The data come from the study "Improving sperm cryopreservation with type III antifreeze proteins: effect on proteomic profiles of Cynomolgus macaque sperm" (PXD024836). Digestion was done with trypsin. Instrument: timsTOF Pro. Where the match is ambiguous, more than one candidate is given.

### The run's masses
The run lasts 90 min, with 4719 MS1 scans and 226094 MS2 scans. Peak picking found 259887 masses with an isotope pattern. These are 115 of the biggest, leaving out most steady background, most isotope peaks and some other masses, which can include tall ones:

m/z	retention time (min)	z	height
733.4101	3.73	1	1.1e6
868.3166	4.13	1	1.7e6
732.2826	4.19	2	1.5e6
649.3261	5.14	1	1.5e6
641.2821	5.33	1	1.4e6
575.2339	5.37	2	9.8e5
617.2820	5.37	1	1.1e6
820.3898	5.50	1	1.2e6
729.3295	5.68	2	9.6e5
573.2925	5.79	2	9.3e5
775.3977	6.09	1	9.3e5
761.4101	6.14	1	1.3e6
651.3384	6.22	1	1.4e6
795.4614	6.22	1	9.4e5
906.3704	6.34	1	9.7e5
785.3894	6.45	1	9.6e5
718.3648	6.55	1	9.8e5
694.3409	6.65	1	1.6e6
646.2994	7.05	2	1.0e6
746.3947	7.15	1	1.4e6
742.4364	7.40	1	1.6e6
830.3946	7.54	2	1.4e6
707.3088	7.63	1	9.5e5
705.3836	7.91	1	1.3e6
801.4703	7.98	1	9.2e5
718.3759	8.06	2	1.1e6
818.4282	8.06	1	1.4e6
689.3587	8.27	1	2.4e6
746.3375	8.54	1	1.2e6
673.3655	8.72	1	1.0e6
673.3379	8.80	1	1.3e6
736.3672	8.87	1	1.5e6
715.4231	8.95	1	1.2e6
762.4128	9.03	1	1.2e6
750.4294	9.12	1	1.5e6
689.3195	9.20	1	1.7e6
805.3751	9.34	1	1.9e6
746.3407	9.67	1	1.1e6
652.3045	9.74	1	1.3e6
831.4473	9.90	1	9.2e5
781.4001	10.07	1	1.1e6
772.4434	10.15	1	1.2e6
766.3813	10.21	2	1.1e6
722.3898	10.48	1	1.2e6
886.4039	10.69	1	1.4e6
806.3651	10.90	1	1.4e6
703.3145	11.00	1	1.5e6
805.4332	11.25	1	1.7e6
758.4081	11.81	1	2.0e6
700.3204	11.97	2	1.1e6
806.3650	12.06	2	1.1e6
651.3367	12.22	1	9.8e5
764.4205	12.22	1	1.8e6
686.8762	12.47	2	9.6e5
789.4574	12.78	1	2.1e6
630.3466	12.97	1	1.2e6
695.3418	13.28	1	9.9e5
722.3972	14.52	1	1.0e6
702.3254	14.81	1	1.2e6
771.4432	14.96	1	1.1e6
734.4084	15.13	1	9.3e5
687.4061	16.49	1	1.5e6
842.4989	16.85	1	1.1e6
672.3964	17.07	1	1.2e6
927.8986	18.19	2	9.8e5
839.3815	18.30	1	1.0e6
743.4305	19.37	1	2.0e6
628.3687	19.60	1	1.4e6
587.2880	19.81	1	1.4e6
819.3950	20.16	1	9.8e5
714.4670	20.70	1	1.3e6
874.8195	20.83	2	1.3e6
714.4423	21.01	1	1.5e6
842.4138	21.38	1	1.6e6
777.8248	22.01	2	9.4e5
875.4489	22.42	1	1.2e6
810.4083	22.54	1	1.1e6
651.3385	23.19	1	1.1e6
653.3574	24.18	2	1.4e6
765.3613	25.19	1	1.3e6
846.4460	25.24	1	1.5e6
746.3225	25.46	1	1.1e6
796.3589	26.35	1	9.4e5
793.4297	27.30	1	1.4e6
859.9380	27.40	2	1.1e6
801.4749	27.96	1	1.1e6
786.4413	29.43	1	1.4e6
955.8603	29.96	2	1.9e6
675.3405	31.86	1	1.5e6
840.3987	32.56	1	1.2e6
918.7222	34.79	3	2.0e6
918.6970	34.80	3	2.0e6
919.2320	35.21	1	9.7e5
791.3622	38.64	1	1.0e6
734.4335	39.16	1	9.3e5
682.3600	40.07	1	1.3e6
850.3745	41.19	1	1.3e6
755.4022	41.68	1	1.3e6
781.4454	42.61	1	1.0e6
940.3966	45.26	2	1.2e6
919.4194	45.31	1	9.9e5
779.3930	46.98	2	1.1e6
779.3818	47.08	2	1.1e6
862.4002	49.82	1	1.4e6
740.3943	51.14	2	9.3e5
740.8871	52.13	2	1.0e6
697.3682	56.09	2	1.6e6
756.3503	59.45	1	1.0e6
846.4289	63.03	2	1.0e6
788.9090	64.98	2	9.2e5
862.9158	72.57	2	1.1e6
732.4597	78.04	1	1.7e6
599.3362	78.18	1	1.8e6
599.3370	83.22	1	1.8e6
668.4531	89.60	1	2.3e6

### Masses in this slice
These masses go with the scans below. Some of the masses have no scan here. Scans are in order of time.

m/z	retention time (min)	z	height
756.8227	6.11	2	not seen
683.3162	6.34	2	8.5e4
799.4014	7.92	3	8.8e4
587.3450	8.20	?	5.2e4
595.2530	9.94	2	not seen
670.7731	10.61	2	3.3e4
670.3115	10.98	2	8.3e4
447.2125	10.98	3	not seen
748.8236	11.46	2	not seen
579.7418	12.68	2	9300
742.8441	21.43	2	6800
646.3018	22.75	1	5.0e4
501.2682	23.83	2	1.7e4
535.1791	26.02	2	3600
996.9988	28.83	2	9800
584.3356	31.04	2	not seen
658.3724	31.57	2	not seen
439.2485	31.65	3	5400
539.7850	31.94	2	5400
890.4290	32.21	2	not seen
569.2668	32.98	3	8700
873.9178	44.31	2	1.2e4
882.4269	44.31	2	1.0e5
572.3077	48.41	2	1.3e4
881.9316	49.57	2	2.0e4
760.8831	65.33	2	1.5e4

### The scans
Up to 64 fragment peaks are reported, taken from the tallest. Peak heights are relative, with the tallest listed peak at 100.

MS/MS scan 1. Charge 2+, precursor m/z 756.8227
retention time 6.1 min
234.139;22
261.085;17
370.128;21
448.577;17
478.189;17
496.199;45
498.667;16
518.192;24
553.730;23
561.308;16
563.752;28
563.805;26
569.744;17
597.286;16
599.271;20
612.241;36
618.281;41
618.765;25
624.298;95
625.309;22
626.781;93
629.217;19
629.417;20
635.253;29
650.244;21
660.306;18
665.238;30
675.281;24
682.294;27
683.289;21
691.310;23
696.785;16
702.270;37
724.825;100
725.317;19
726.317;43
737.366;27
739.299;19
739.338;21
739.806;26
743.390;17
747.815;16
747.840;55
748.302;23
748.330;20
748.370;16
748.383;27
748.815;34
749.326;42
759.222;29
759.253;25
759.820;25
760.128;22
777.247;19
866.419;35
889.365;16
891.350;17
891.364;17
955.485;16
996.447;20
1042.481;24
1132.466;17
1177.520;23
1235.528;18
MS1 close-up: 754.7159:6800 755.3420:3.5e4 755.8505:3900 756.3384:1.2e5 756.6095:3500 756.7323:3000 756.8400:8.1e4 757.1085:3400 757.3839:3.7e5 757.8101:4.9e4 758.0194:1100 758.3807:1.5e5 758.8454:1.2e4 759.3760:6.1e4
Possible sequences:
  MEQEEELKDM(ox)SK | 0.99
What each peak is: {"234.14": "y2", "261.09": "b2", "478.19": "y4-H2O", "496.20": "y4", "518.19": "b4", "618.28": "y10-NH3 2+", "624.30": "y5", "626.78": "y10 2+", "629.22": "b5-H2O", "682.29": "y11-H2O 2+", "691.31": "y11 2+", "724.83": "precursor-CH4SO 2+", "737.37": "y6", "747.82": "precursor-H2O 2+", "748.33": "precursor-NH3 2+", "759.25": "b6-NH3", "866.42": "y7", "889.37": "b7", "1132.47": "b9", "1235.53": "y10-NH3"}

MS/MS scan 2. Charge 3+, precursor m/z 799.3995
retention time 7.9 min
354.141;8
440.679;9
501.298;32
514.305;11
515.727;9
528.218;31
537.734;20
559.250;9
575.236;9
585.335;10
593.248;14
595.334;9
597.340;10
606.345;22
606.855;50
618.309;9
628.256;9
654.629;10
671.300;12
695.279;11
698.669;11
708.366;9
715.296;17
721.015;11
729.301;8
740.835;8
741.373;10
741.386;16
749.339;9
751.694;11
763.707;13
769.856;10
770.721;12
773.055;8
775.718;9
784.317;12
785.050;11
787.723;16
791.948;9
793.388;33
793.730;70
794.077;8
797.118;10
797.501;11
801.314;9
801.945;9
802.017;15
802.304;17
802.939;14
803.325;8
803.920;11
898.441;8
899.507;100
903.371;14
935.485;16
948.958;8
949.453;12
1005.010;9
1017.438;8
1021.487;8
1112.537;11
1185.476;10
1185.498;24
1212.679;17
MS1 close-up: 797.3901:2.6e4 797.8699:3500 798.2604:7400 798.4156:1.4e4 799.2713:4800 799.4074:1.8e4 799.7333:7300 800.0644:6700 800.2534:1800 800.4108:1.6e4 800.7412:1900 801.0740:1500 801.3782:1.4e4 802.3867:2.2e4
Possible sequences:
  SSTGGHTSSTGPQPSKPSITPVSAK | 0.90
What each peak is: {"501.30": "y5", "514.31": "y10 2+", "593.25": "b13 2+", "595.33": "internal-PSITPV", "597.34": "y12-H2O 2+", "606.35": "y12 2+", "628.26": "b7", "715.30": "b8", "740.84": "b16-NH3 2+", "741.37": "y23 3+", "749.34": "b16 2+", "784.32": "b9-H2O", "793.39": "precursor-H2O 3+", "793.73": "precursor-NH3 3+", "899.51": "y9", "903.37": "b10", "935.49": "y19 2+", "1185.50": "b13"}

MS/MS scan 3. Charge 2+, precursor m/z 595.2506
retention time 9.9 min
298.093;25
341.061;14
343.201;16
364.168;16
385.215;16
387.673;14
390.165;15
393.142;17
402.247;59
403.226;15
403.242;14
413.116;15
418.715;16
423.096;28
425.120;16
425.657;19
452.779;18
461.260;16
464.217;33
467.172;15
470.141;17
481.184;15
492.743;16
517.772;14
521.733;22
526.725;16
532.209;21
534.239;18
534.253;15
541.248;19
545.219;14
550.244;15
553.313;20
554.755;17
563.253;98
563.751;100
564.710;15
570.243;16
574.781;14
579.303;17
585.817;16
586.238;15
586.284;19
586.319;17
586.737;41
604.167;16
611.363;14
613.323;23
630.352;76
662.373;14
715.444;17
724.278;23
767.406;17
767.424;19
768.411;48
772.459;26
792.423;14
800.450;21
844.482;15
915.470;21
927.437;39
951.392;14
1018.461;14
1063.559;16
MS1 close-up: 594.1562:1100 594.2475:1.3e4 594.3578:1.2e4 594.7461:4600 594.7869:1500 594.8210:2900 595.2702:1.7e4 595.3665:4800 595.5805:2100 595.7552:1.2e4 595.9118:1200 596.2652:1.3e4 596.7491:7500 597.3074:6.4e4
Possible sequences:
  M(ox)DC(cam)HDLLNR | 0.99
What each peak is: {"385.22": "y3-NH3", "402.25": "y3", "423.10": "b3", "464.22": "y7 2+", "521.73": "y8 2+", "563.25": "precursor-CH4SO 2+", "563.75": "precursor-CH4SO 2+ M+1", "586.24": "precursor-H2O 2+", "586.74": "precursor-NH3 2+", "613.32": "y5-NH3", "630.35": "y5", "767.42": "y6", "927.44": "y7", "951.39": "b8-CH4SO"}

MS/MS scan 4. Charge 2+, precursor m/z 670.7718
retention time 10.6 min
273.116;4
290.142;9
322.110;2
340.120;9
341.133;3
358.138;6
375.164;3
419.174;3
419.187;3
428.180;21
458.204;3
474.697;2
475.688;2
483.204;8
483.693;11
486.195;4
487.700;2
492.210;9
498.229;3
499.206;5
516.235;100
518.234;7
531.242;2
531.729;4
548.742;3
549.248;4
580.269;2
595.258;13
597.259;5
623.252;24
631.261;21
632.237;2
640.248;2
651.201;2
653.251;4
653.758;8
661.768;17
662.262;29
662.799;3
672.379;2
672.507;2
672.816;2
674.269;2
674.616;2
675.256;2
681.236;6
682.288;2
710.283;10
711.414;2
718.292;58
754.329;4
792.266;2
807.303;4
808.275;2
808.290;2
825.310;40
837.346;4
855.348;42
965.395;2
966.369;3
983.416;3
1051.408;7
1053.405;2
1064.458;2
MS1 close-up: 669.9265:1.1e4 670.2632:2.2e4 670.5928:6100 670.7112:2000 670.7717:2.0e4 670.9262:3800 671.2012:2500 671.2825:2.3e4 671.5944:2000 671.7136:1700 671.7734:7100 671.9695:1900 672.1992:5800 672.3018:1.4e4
Possible sequences:
  C(pyrocam)TLQHSDPEDR | 0.75
What each peak is: {"273.12": "y2-NH3", "290.14": "y2", "322.11": "internal-HSD-H2O", "340.12": "internal-HSD", "358.14": "b3", "419.17": "y7-H2O 2+", "419.19": "y3", "428.18": "y7 2+", "458.20": "a4", "483.20": "y8-H2O 2+", "483.69": "y8-NH3 2+", "486.20": "b4", "492.21": "y8 2+", "498.23": "y4-H2O", "499.21": "y4-NH3", "516.24": "y4", "548.74": "y9 2+", "595.26": "a5", "623.25": "b5", "631.26": "y5", "661.77": "precursor-H2O 2+", "662.26": "precursor-NH3 2+", "682.29": "a6", "710.28": "b6", "718.29": "y6", "807.30": "b7-H2O", "808.29": "b7-NH3", "825.31": "b7", "837.35": "y7-H2O", "855.35": "y7", "965.40": "y8-H2O", "1051.41": "b9"}

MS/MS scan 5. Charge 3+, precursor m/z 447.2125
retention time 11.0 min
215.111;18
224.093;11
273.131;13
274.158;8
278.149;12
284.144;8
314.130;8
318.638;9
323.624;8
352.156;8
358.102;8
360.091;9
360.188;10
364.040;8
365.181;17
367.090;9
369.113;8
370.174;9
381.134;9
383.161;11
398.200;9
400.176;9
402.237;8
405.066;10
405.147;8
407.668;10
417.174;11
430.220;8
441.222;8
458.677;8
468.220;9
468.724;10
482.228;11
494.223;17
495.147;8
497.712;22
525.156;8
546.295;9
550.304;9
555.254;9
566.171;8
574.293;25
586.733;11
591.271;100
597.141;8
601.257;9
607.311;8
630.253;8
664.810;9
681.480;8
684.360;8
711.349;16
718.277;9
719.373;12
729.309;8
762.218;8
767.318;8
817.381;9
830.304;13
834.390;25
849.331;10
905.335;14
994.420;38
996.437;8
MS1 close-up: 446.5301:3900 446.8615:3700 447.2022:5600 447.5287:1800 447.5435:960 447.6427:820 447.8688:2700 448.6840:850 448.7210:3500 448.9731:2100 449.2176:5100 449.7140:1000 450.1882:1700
Possible sequences:
  VFVC(cam)DKPESMK | 0.99
What each peak is: {"278.15": "y2", "314.13": "internal-PES", "360.19": "y6 2+", "365.18": "y3", "494.22": "y4", "497.71": "y8 2+", "591.27": "y5", "719.37": "y6", "817.38": "y7-NH3", "834.39": "y7", "994.42": "y8"}

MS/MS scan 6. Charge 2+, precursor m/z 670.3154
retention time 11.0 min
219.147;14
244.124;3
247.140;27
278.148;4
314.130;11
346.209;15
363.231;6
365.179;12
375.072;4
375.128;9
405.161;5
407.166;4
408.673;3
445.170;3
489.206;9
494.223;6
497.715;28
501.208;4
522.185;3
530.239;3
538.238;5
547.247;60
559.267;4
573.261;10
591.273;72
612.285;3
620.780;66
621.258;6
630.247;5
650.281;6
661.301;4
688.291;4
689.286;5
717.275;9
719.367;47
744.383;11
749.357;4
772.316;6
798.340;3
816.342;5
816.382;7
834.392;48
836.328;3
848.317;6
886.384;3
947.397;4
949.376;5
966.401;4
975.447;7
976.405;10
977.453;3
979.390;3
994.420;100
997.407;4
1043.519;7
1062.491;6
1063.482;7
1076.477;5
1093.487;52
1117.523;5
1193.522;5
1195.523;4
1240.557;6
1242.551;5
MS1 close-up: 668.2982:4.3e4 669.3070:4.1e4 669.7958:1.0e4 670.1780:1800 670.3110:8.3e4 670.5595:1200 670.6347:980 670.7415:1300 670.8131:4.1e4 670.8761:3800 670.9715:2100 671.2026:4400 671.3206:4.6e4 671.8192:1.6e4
The same neutral mass as scan 5, at another charge and at about the same time. Shared peaks include scan 5's y2, y3, y4, y5, y6, y7, y8 and y8 2+.
Possible sequences:
  VFVC(cam)DKPESMK | 0.99
What each peak is: {"219.15": "a2", "244.12": "internal-DK", "247.14": "b2", "278.15": "y2", "314.13": "internal-PES", "346.21": "b3", "365.18": "y3", "375.13": "internal-VC(cam)D", "407.17": "internal-FVC(cam)", "445.17": "internal-PESM", "489.21": "y8-NH3 2+", "494.22": "y4", "497.72": "y8 2+", "501.21": "internal-C(cam)DKP", "538.24": "y9-H2O 2+", "547.25": "y9 2+", "573.26": "y5-H2O", "591.27": "y5", "620.78": "y10 2+", "621.26": "b5", "661.30": "precursor-H2O 2+", "719.37": "y6", "749.36": "b6", "816.38": "y7-H2O", "834.39": "y7", "975.45": "b8", "976.41": "y8-H2O", "994.42": "y8", "1062.49": "b9", "1076.48": "y9-NH3", "1093.49": "y9", "1193.52": "b10", "1240.56": "y10"}

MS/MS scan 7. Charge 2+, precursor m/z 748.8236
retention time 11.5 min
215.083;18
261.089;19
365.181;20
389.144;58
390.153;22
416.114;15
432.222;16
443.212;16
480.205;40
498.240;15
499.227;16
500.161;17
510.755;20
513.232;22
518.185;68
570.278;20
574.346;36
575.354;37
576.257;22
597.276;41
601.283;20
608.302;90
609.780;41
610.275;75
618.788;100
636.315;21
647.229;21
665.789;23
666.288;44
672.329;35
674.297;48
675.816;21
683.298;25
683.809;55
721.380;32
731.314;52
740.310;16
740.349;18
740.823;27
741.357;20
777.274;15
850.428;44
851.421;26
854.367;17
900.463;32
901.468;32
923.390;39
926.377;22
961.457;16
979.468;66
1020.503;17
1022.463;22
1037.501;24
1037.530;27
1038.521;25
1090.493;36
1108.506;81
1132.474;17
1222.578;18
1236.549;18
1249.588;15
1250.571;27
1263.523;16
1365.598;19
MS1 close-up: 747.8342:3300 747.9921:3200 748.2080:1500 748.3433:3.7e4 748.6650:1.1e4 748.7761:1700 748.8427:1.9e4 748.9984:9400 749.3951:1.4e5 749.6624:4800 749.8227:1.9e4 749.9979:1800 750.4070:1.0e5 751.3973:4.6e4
Relative to scan 1, this peptide measures about 16.00 Da lighter. The peaks in common include that scan's b2, b4 and b9. Shifted by that mass, divided by the ion's charge: that scan's y4 to 480.21, y5 to 608.30, y6 to 721.38, y7 to 850.43, y10 2+ to 618.79.
Possible sequences:
  MEQEEELKDMSK | 0.99
What each peak is: {"261.09": "b2", "365.18": "y3", "389.14": "b3", "480.21": "y4", "518.19": "b4", "608.30": "y5", "609.78": "y10-H2O 2+", "610.28": "y10-NH3 2+", "618.79": "y10 2+", "647.23": "b5", "674.30": "y11-H2O 2+", "683.30": "y11 2+", "721.38": "y6", "740.31": "precursor-NH3 2+", "850.43": "y7", "961.46": "y8-H2O", "979.47": "y8", "1090.49": "y9-H2O", "1108.51": "y9", "1132.47": "b9", "1236.55": "y10", "1263.52": "b10", "1365.60": "y11"}

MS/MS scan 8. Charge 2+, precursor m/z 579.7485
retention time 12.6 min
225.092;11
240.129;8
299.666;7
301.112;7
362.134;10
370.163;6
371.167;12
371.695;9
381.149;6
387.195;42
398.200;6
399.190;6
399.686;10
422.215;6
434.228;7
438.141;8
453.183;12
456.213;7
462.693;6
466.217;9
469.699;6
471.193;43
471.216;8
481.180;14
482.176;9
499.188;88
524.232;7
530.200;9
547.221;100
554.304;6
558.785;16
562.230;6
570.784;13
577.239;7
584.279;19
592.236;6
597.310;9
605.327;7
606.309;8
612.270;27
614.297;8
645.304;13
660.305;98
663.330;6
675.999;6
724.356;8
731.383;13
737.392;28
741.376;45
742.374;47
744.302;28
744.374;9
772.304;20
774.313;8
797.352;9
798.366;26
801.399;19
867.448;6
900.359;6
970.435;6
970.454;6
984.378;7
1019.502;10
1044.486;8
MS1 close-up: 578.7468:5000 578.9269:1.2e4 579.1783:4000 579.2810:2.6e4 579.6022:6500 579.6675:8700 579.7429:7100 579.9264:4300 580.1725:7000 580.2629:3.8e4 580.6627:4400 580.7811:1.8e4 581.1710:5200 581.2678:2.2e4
Possible sequences:
  (pyro)-QYSHLC(cam)PDR | 0.99
What each peak is: {"362.13": "b3", "370.16": "y3-NH3", "387.20": "y3", "399.19": "y6 2+", "471.19": "a4", "481.18": "b4-H2O", "499.19": "b4", "524.23": "y8 2+", "530.20": "y4-NH3", "547.22": "y4", "584.28": "a5", "612.27": "b5", "660.31": "y5", "744.30": "a6", "772.30": "b6", "797.35": "y6", "984.38": "b8"}

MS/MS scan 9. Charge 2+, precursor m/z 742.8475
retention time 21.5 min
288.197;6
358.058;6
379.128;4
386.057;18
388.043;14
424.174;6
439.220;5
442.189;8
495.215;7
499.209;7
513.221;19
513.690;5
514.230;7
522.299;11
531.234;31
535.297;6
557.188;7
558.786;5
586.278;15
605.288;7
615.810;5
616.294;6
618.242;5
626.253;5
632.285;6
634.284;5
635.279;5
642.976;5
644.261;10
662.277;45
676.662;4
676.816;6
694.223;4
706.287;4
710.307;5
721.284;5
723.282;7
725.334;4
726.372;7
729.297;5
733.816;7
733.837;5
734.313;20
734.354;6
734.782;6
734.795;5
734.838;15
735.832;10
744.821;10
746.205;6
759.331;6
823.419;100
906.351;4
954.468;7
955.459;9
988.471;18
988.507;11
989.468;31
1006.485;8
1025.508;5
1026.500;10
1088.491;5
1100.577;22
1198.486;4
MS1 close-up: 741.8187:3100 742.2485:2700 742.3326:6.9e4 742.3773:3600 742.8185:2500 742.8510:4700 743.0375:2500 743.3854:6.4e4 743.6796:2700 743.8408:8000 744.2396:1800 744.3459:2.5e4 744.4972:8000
Possible sequences:
  SPSSTAMPPPEDLR | 0.80
What each peak is: {"288.20": "y2", "442.19": "b5-H2O", "513.22": "b6-H2O", "531.23": "b6", "634.28": "a7", "644.26": "b7-H2O", "662.28": "b7", "726.37": "y6", "733.84": "precursor-H2O 2+", "759.33": "b8", "823.42": "y7", "954.47": "y8", "1025.51": "y9"}

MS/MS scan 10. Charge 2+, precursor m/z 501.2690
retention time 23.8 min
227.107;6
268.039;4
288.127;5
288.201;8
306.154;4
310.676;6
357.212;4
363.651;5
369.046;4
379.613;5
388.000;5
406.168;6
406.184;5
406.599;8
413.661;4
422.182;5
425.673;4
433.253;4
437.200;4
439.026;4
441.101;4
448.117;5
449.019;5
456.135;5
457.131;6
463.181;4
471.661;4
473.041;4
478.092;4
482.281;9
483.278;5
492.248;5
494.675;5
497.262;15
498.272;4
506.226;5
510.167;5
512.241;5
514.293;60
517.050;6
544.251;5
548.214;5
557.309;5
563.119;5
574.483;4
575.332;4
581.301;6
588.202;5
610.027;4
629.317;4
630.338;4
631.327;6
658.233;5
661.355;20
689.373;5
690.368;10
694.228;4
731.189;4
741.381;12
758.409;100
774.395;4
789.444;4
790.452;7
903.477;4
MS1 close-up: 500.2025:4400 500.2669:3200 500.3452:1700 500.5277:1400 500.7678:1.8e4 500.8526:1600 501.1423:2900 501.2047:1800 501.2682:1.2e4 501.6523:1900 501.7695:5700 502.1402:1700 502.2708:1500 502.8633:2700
Possible sequences:
  DKPFPELR | 0.95
What each peak is: {"227.11": "b2-NH3", "288.20": "y2", "514.29": "y4", "661.36": "y5", "741.38": "y6-NH3", "758.41": "y6"}

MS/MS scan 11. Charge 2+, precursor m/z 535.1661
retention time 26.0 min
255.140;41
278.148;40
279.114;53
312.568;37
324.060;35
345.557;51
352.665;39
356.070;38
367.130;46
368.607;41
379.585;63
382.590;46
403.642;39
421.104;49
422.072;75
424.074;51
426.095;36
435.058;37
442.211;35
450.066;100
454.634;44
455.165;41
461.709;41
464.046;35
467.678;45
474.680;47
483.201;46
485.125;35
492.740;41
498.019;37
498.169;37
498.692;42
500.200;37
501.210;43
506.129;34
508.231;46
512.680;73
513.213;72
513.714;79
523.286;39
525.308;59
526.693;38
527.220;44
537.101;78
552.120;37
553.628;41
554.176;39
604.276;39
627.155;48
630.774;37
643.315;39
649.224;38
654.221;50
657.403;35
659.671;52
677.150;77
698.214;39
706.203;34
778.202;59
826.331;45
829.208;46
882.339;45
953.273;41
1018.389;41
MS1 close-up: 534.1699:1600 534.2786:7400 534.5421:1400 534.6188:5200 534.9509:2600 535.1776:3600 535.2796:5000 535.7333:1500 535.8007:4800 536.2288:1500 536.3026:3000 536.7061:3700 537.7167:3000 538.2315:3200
Possible sequences: unassigned

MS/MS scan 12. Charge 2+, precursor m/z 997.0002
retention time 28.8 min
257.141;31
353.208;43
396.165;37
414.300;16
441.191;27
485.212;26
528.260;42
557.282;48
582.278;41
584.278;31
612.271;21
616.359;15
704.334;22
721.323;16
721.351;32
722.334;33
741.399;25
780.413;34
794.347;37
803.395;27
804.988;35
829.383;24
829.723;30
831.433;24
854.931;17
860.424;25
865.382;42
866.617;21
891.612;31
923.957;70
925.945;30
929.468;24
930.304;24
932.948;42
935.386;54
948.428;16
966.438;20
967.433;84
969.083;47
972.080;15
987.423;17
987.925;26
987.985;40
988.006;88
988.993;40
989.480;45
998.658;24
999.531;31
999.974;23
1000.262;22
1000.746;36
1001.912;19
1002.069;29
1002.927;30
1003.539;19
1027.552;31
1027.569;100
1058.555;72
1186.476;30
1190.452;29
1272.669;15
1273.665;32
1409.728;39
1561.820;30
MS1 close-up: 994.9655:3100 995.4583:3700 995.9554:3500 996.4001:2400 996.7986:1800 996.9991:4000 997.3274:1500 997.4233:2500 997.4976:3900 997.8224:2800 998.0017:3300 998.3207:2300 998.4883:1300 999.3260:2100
Possible sequences:
  HFEAVHSGTPVTNNLLEK | 0.90
What each peak is: {"257.14": "a2", "396.17": "b3-H2O", "485.21": "b4", "584.28": "b5", "616.36": "y5", "721.35": "b6", "854.93": "y16 2+", "865.38": "b8", "923.96": "b17 2+", "948.43": "b9-H2O", "966.44": "b9", "988.01": "precursor-H2O 2+", "1027.57": "y9", "1272.67": "y12", "1409.73": "y13", "1561.82": "y15-H2O"}

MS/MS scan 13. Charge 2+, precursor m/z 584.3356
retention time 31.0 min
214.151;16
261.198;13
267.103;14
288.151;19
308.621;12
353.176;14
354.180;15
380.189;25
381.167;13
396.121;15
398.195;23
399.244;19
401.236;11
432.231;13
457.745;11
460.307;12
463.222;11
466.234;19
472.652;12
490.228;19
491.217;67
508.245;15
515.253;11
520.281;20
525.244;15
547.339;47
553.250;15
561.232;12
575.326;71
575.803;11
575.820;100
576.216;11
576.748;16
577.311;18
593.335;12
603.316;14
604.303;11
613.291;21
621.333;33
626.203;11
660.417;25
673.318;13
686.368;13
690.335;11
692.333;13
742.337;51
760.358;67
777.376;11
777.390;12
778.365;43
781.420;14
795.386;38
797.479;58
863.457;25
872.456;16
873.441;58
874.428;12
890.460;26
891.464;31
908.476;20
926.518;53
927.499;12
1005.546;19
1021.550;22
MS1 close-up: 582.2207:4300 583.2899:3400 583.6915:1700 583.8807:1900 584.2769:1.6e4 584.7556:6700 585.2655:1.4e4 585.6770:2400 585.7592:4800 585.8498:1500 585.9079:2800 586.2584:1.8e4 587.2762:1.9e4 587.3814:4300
Possible sequences:
  QIEHISSLIK | 0.99
What each peak is: {"214.15": "a2", "267.10": "internal-EH", "288.15": "internal-ISS", "353.18": "b3-H2O", "380.19": "internal-IEH", "398.20": "b7 2+", "399.24": "y7 2+", "401.24": "internal-ISSL", "460.31": "y4", "490.23": "b4-H2O", "491.22": "b4-NH3", "508.25": "b4", "547.34": "y5", "575.33": "precursor-H2O 2+", "575.82": "precursor-NH3 2+", "593.34": "a5", "603.32": "b5-H2O", "604.30": "b5-NH3", "621.33": "b5", "660.42": "y6", "777.39": "b7-H2O", "778.37": "b7-NH3", "795.39": "b7", "797.48": "y7", "890.46": "b8-H2O", "908.48": "b8", "926.52": "y8", "1021.55": "b9"}

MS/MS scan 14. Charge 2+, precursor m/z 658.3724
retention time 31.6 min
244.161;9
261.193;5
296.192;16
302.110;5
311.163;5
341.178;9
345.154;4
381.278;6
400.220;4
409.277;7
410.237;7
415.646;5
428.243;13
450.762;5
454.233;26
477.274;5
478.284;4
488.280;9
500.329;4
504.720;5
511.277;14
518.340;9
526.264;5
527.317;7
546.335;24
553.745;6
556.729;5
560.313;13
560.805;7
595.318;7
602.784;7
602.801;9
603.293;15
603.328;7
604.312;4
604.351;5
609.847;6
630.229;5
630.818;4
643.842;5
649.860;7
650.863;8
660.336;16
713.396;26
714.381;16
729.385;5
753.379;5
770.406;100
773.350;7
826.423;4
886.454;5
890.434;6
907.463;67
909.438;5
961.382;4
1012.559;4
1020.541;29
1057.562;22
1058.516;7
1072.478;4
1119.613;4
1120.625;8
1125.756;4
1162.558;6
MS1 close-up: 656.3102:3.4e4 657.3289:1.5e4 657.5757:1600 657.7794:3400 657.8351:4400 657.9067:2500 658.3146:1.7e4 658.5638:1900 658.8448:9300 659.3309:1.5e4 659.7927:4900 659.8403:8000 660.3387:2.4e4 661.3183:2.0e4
Possible sequences:
  PVVLHGPQALER | 0.99
What each peak is: {"296.19": "b3", "400.22": "y3-NH3", "409.28": "b4", "410.24": "internal-PQAL", "454.23": "y8 2+", "488.28": "y4", "518.34": "a5", "546.34": "b5", "560.31": "y10 2+", "609.85": "y11 2+", "649.86": "precursor-NH3 2+", "713.40": "y6", "753.38": "y7-NH3", "770.41": "y7", "890.43": "y8-NH3", "907.46": "y8", "1020.54": "y9", "1119.61": "y10"}

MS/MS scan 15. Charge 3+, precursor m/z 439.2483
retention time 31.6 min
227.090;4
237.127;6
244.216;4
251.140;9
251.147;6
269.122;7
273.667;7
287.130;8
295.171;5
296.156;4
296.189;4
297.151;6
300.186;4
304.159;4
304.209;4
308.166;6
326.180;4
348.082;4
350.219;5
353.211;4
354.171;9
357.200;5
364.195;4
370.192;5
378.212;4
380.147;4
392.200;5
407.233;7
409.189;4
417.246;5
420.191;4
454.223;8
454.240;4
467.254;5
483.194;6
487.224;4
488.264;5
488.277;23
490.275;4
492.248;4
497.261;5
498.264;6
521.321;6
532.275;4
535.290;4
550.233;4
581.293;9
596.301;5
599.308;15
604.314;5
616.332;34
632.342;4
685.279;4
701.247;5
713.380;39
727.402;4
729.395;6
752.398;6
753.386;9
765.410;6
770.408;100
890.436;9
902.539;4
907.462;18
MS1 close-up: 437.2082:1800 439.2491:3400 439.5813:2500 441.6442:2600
The same neutral mass as scan 14, in a different charge state and at about the same time. The peaks in common include that scan's b3, y4, y6, y7, y8 and y8 2+.
Possible sequences:
  PVVLHGPQALER | 0.99
What each peak is: {"251.15": "internal-LH", "273.67": "b5 2+", "287.13": "y2-NH3", "296.19": "b3", "297.15": "internal-PQA", "304.16": "y2", "308.17": "internal-LHG", "357.20": "y6 2+", "417.25": "y3", "454.24": "y8 2+", "488.28": "y4", "599.31": "y5-NH3", "616.33": "y5", "713.38": "y6", "752.40": "y7-H2O", "753.39": "y7-NH3", "770.41": "y7", "890.44": "y8-NH3", "907.46": "y8"}

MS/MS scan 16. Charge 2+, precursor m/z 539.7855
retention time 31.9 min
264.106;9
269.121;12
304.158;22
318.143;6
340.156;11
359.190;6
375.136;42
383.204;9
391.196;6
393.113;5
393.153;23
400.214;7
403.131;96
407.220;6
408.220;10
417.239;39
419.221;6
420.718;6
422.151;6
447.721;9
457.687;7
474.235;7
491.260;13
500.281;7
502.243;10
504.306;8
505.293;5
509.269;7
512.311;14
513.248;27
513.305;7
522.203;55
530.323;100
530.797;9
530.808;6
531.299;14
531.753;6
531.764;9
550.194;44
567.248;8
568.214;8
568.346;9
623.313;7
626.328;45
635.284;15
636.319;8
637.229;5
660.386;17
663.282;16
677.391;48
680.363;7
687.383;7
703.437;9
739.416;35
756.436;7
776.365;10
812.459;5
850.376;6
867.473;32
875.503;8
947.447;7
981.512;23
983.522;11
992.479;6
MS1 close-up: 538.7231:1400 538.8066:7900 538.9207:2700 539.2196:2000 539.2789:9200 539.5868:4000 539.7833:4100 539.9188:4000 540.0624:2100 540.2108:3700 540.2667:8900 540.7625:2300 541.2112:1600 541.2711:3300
Possible sequences:
  PNQLLSNHR | 0.99
What each peak is: {"340.16": "b3", "491.26": "y8 2+", "513.25": "y4", "626.33": "y5", "739.42": "y6", "867.47": "y7", "981.51": "y8"}

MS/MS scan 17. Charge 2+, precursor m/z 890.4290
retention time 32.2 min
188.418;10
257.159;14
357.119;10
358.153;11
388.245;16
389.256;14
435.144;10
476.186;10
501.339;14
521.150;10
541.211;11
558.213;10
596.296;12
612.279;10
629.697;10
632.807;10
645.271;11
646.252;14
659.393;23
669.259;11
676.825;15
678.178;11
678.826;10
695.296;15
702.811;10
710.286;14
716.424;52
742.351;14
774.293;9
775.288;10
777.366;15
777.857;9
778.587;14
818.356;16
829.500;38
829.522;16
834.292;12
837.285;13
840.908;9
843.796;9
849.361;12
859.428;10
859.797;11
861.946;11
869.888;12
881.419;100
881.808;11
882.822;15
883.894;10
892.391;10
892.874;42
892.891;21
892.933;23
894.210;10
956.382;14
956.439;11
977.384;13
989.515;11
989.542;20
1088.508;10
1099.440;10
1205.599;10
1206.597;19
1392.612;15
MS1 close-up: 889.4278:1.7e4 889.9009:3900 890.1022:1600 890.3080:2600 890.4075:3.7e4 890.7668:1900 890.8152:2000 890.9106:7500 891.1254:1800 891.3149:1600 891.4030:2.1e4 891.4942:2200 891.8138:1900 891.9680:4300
Possible sequences:
  QVAEM(ox)SEC(cam)LGSALIQK | 0.90
What each peak is: {"257.16": "y2-H2O", "501.34": "y4", "558.21": "b5-NH3", "676.83": "y12 2+", "716.42": "y7", "774.29": "b7-NH3", "829.52": "y8", "881.42": "precursor-H2O 2+", "989.54": "y9", "1205.60": "y11", "1392.61": "b13"}

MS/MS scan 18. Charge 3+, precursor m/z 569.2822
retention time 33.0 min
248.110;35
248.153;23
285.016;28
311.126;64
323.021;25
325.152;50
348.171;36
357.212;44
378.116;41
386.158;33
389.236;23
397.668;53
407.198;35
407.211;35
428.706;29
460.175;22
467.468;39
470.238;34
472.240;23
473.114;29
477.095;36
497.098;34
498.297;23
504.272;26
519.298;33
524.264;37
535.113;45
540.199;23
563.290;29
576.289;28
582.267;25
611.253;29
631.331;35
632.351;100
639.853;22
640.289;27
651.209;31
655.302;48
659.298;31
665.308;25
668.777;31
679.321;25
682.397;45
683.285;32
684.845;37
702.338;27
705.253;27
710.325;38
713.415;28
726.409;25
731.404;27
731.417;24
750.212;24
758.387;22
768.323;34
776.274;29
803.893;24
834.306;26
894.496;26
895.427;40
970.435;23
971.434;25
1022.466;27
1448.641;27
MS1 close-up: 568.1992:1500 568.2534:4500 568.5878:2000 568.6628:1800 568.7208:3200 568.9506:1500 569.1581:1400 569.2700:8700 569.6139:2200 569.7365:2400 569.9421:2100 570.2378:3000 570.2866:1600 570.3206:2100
Possible sequences:
  (pyro)-QHVSFTEYVKDELK | 0.99
What each peak is: {"348.17": "b3", "357.21": "y6-H2O 2+", "389.24": "y3", "504.27": "y4", "563.29": "precursor-H2O 3+", "582.27": "b5", "632.35": "y5", "659.30": "b11 2+", "665.31": "b6-H2O", "713.42": "y6-H2O", "731.42": "y6", "894.50": "y7"}

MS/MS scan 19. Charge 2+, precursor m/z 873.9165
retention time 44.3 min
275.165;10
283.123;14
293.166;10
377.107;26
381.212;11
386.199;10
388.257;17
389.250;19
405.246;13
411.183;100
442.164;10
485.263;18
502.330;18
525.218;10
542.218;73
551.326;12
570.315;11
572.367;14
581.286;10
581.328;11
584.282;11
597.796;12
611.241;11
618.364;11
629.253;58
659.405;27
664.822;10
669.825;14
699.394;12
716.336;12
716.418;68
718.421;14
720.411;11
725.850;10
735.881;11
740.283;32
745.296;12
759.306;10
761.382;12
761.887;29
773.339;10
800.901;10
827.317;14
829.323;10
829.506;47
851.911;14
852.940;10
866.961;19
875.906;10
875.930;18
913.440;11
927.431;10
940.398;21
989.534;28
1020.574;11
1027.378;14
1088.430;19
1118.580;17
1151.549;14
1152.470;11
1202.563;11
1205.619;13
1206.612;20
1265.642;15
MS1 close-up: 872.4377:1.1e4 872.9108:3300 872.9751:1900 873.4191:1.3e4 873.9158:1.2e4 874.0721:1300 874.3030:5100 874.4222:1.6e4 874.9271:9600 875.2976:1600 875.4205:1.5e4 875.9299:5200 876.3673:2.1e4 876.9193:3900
Against scan 17, this peptide measures about 33.02 Da lighter. Shared peaks include that scan's y7, y8, y9 and y11.
Possible sequences:
  (pyro)-QVAEMSEC(cam)LGSALIQK | 0.99
What each peak is: {"275.17": "y2", "377.11": "internal-SEC(cam)", "388.26": "y3", "411.18": "b4", "542.22": "b5", "572.37": "y5", "611.24": "b6-H2O", "629.25": "b6", "659.41": "y6", "699.39": "y7-NH3", "716.42": "y7", "740.28": "b7-H2O", "829.51": "y8", "989.53": "y9", "1088.43": "b10", "1118.58": "y10", "1205.62": "y11"}

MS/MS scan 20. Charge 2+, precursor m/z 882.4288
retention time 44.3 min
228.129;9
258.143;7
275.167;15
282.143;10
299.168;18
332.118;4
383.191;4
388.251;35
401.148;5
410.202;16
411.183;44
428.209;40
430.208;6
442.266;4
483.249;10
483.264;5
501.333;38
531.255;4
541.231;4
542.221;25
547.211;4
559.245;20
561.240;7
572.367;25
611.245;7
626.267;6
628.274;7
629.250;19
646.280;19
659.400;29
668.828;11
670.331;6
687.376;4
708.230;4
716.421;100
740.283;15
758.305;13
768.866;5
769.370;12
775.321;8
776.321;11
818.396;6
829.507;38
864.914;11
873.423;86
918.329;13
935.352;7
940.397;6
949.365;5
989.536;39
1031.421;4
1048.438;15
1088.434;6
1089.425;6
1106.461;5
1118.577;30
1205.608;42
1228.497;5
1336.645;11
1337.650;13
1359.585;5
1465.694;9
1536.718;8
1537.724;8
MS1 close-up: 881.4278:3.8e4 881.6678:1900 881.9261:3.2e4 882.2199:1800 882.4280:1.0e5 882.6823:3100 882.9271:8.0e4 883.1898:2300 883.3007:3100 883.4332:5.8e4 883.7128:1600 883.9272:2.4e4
Relative to scan 17, the neutral mass is about 16.00 Da lighter. The peaks in common include that scan's y4, y7, y8, y9 and y11. Moved by the same mass, divided by the ion's charge: that scan's y12 2+ to 668.83.
Possible sequences:
  QVAEMSEC(cam)LGSALIQK | 0.99
What each peak is: {"228.13": "b2", "258.14": "y2-NH3", "275.17": "y2", "282.14": "b3-NH3", "299.17": "b3", "388.25": "y3", "410.20": "b4-H2O", "411.18": "b4-NH3", "428.21": "b4", "501.33": "y4", "531.26": "a5", "541.23": "b5-H2O", "542.22": "b5-NH3", "559.25": "b5", "572.37": "y5", "628.27": "b6-H2O", "629.25": "b6-NH3", "646.28": "b6", "659.40": "y6", "668.83": "y12 2+", "716.42": "y7", "768.87": "y14 2+", "775.32": "b7", "818.40": "y15 2+", "829.51": "y8", "873.42": "precursor-H2O 2+", "918.33": "b8-NH3", "935.35": "b8", "989.54": "y9", "1048.44": "b9", "1088.43": "b10-NH3", "1118.58": "y10", "1205.61": "y11", "1336.65": "y12", "1337.65": "y12 M+1", "1359.59": "b13-NH3", "1465.69": "y13", "1536.72": "y14", "1537.72": "y14 M+1"}

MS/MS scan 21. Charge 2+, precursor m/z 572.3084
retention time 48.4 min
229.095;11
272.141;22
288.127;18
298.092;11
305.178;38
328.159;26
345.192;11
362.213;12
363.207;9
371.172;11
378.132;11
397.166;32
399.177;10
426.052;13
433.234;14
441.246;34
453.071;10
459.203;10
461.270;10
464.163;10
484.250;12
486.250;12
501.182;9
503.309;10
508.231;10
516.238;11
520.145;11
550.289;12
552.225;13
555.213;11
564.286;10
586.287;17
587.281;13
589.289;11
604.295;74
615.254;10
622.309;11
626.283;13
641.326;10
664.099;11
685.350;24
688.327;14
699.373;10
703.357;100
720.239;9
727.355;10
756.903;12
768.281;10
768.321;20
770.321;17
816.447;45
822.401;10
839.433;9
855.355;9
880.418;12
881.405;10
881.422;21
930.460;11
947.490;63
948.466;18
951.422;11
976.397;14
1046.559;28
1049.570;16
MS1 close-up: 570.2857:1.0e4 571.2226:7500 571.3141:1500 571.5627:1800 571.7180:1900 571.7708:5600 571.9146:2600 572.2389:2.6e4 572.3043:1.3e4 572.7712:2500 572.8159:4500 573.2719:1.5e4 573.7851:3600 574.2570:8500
Possible sequences:
  PVMLVGNAGTGK | 0.99
What each peak is: {"305.18": "y3", "328.16": "b3", "433.23": "y5", "441.25": "b4", "586.29": "y7-H2O", "604.30": "y7", "685.35": "y8-H2O", "703.36": "y8", "816.45": "y9", "822.40": "b9-NH3", "839.43": "b9", "930.46": "y10-NH3", "947.49": "y10", "1046.56": "y11"}

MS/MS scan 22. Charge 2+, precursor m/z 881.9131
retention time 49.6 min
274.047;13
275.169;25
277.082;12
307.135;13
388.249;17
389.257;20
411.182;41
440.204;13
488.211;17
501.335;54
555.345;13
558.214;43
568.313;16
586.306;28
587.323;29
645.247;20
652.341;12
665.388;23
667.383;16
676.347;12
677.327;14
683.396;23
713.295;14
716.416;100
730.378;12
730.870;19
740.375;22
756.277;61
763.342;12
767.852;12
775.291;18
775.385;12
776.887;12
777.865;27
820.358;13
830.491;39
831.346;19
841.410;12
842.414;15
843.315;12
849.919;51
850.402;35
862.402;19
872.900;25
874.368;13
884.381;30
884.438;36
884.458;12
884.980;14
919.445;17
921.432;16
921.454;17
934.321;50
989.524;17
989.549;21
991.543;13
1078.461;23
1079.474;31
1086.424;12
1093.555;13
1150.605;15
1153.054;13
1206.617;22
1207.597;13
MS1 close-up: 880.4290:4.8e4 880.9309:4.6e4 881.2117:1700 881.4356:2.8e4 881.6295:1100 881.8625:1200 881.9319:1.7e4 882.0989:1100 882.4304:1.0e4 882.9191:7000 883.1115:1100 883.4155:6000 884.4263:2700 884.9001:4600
Compared with scan 19, this peptide measures about 15.99 Da heavier. The peaks in common include scan 19's b4, y2, y3, y7 and y9. Shifted by that mass: that scan's b5 to 558.21, b6 to 645.25.
Possible sequences:
  (pyro)-QVAEM(ox)SEC(cam)LGSALIQK | 0.99
What each peak is: {"275.17": "y2", "388.25": "y3", "411.18": "b4", "501.34": "y4", "555.35": "y5-NH3", "558.21": "b5", "645.25": "b6", "716.42": "y7", "756.28": "b7-H2O", "767.85": "y14-H2O 2+", "872.90": "precursor-H2O 2+", "934.32": "b8", "989.55": "y9", "1086.42": "b10-H2O"}

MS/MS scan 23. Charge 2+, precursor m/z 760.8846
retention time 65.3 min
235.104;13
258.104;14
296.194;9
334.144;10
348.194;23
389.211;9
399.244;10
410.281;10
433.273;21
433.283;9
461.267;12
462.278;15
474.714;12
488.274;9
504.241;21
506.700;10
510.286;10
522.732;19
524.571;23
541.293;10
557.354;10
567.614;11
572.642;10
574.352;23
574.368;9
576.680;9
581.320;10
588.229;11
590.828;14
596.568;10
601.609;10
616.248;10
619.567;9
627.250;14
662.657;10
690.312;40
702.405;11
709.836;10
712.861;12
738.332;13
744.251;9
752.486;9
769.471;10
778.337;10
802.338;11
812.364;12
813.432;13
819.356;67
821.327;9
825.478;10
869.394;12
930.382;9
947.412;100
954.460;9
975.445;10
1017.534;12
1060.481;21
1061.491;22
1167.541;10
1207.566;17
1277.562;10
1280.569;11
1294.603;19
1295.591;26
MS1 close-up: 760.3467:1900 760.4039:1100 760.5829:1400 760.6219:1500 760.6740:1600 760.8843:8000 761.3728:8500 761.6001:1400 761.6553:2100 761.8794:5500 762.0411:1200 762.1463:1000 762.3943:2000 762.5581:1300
Possible sequences:
  LLSFLQEWDNAGK | 0.99
What each peak is: {"296.19": "b3-H2O", "389.21": "y4", "461.27": "b4", "504.24": "y5", "574.35": "b5", "690.31": "y6", "702.41": "b6", "802.34": "y7-NH3", "813.43": "b7-H2O", "819.36": "y7", "930.38": "y8-NH3", "947.41": "y8", "1017.53": "b8", "1060.48": "y9", "1061.49": "y9 M+1", "1207.57": "y10", "1277.56": "y11-NH3", "1294.60": "y11"}

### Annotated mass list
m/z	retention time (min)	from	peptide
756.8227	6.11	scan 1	MEQEEELKDM(ox)SK
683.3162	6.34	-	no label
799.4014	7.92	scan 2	SSTGGHTSSTGPQPSKPSITPVSAK
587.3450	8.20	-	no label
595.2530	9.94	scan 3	M(ox)DC(cam)HDLLNR
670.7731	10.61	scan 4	C(pyrocam)TLQHSDPEDR (uncertain)
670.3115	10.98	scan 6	VFVC(cam)DKPESMK
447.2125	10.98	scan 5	VFVC(cam)DKPESMK
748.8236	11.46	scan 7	MEQEEELKDMSK
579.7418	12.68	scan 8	(pyro)-QYSHLC(cam)PDR
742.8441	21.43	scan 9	SPSSTAMPPPEDLR (uncertain)
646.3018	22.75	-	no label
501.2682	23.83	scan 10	DKPFPELR
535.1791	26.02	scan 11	no label
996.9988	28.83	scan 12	HFEAVHSGTPVTNNLLEK
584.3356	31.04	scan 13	QIEHISSLIK
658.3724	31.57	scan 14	PVVLHGPQALER
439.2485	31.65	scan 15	PVVLHGPQALER
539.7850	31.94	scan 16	PNQLLSNHR
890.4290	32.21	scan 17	QVAEM(ox)SEC(cam)LGSALIQK
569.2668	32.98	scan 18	(pyro)-QHVSFTEYVKDELK
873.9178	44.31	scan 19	(pyro)-QVAEMSEC(cam)LGSALIQK
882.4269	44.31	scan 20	QVAEMSEC(cam)LGSALIQK
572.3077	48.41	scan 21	PVMLVGNAGTGK
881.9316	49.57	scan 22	(pyro)-QVAEM(ox)SEC(cam)LGSALIQK
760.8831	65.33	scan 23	LLSFLQEWDNAGK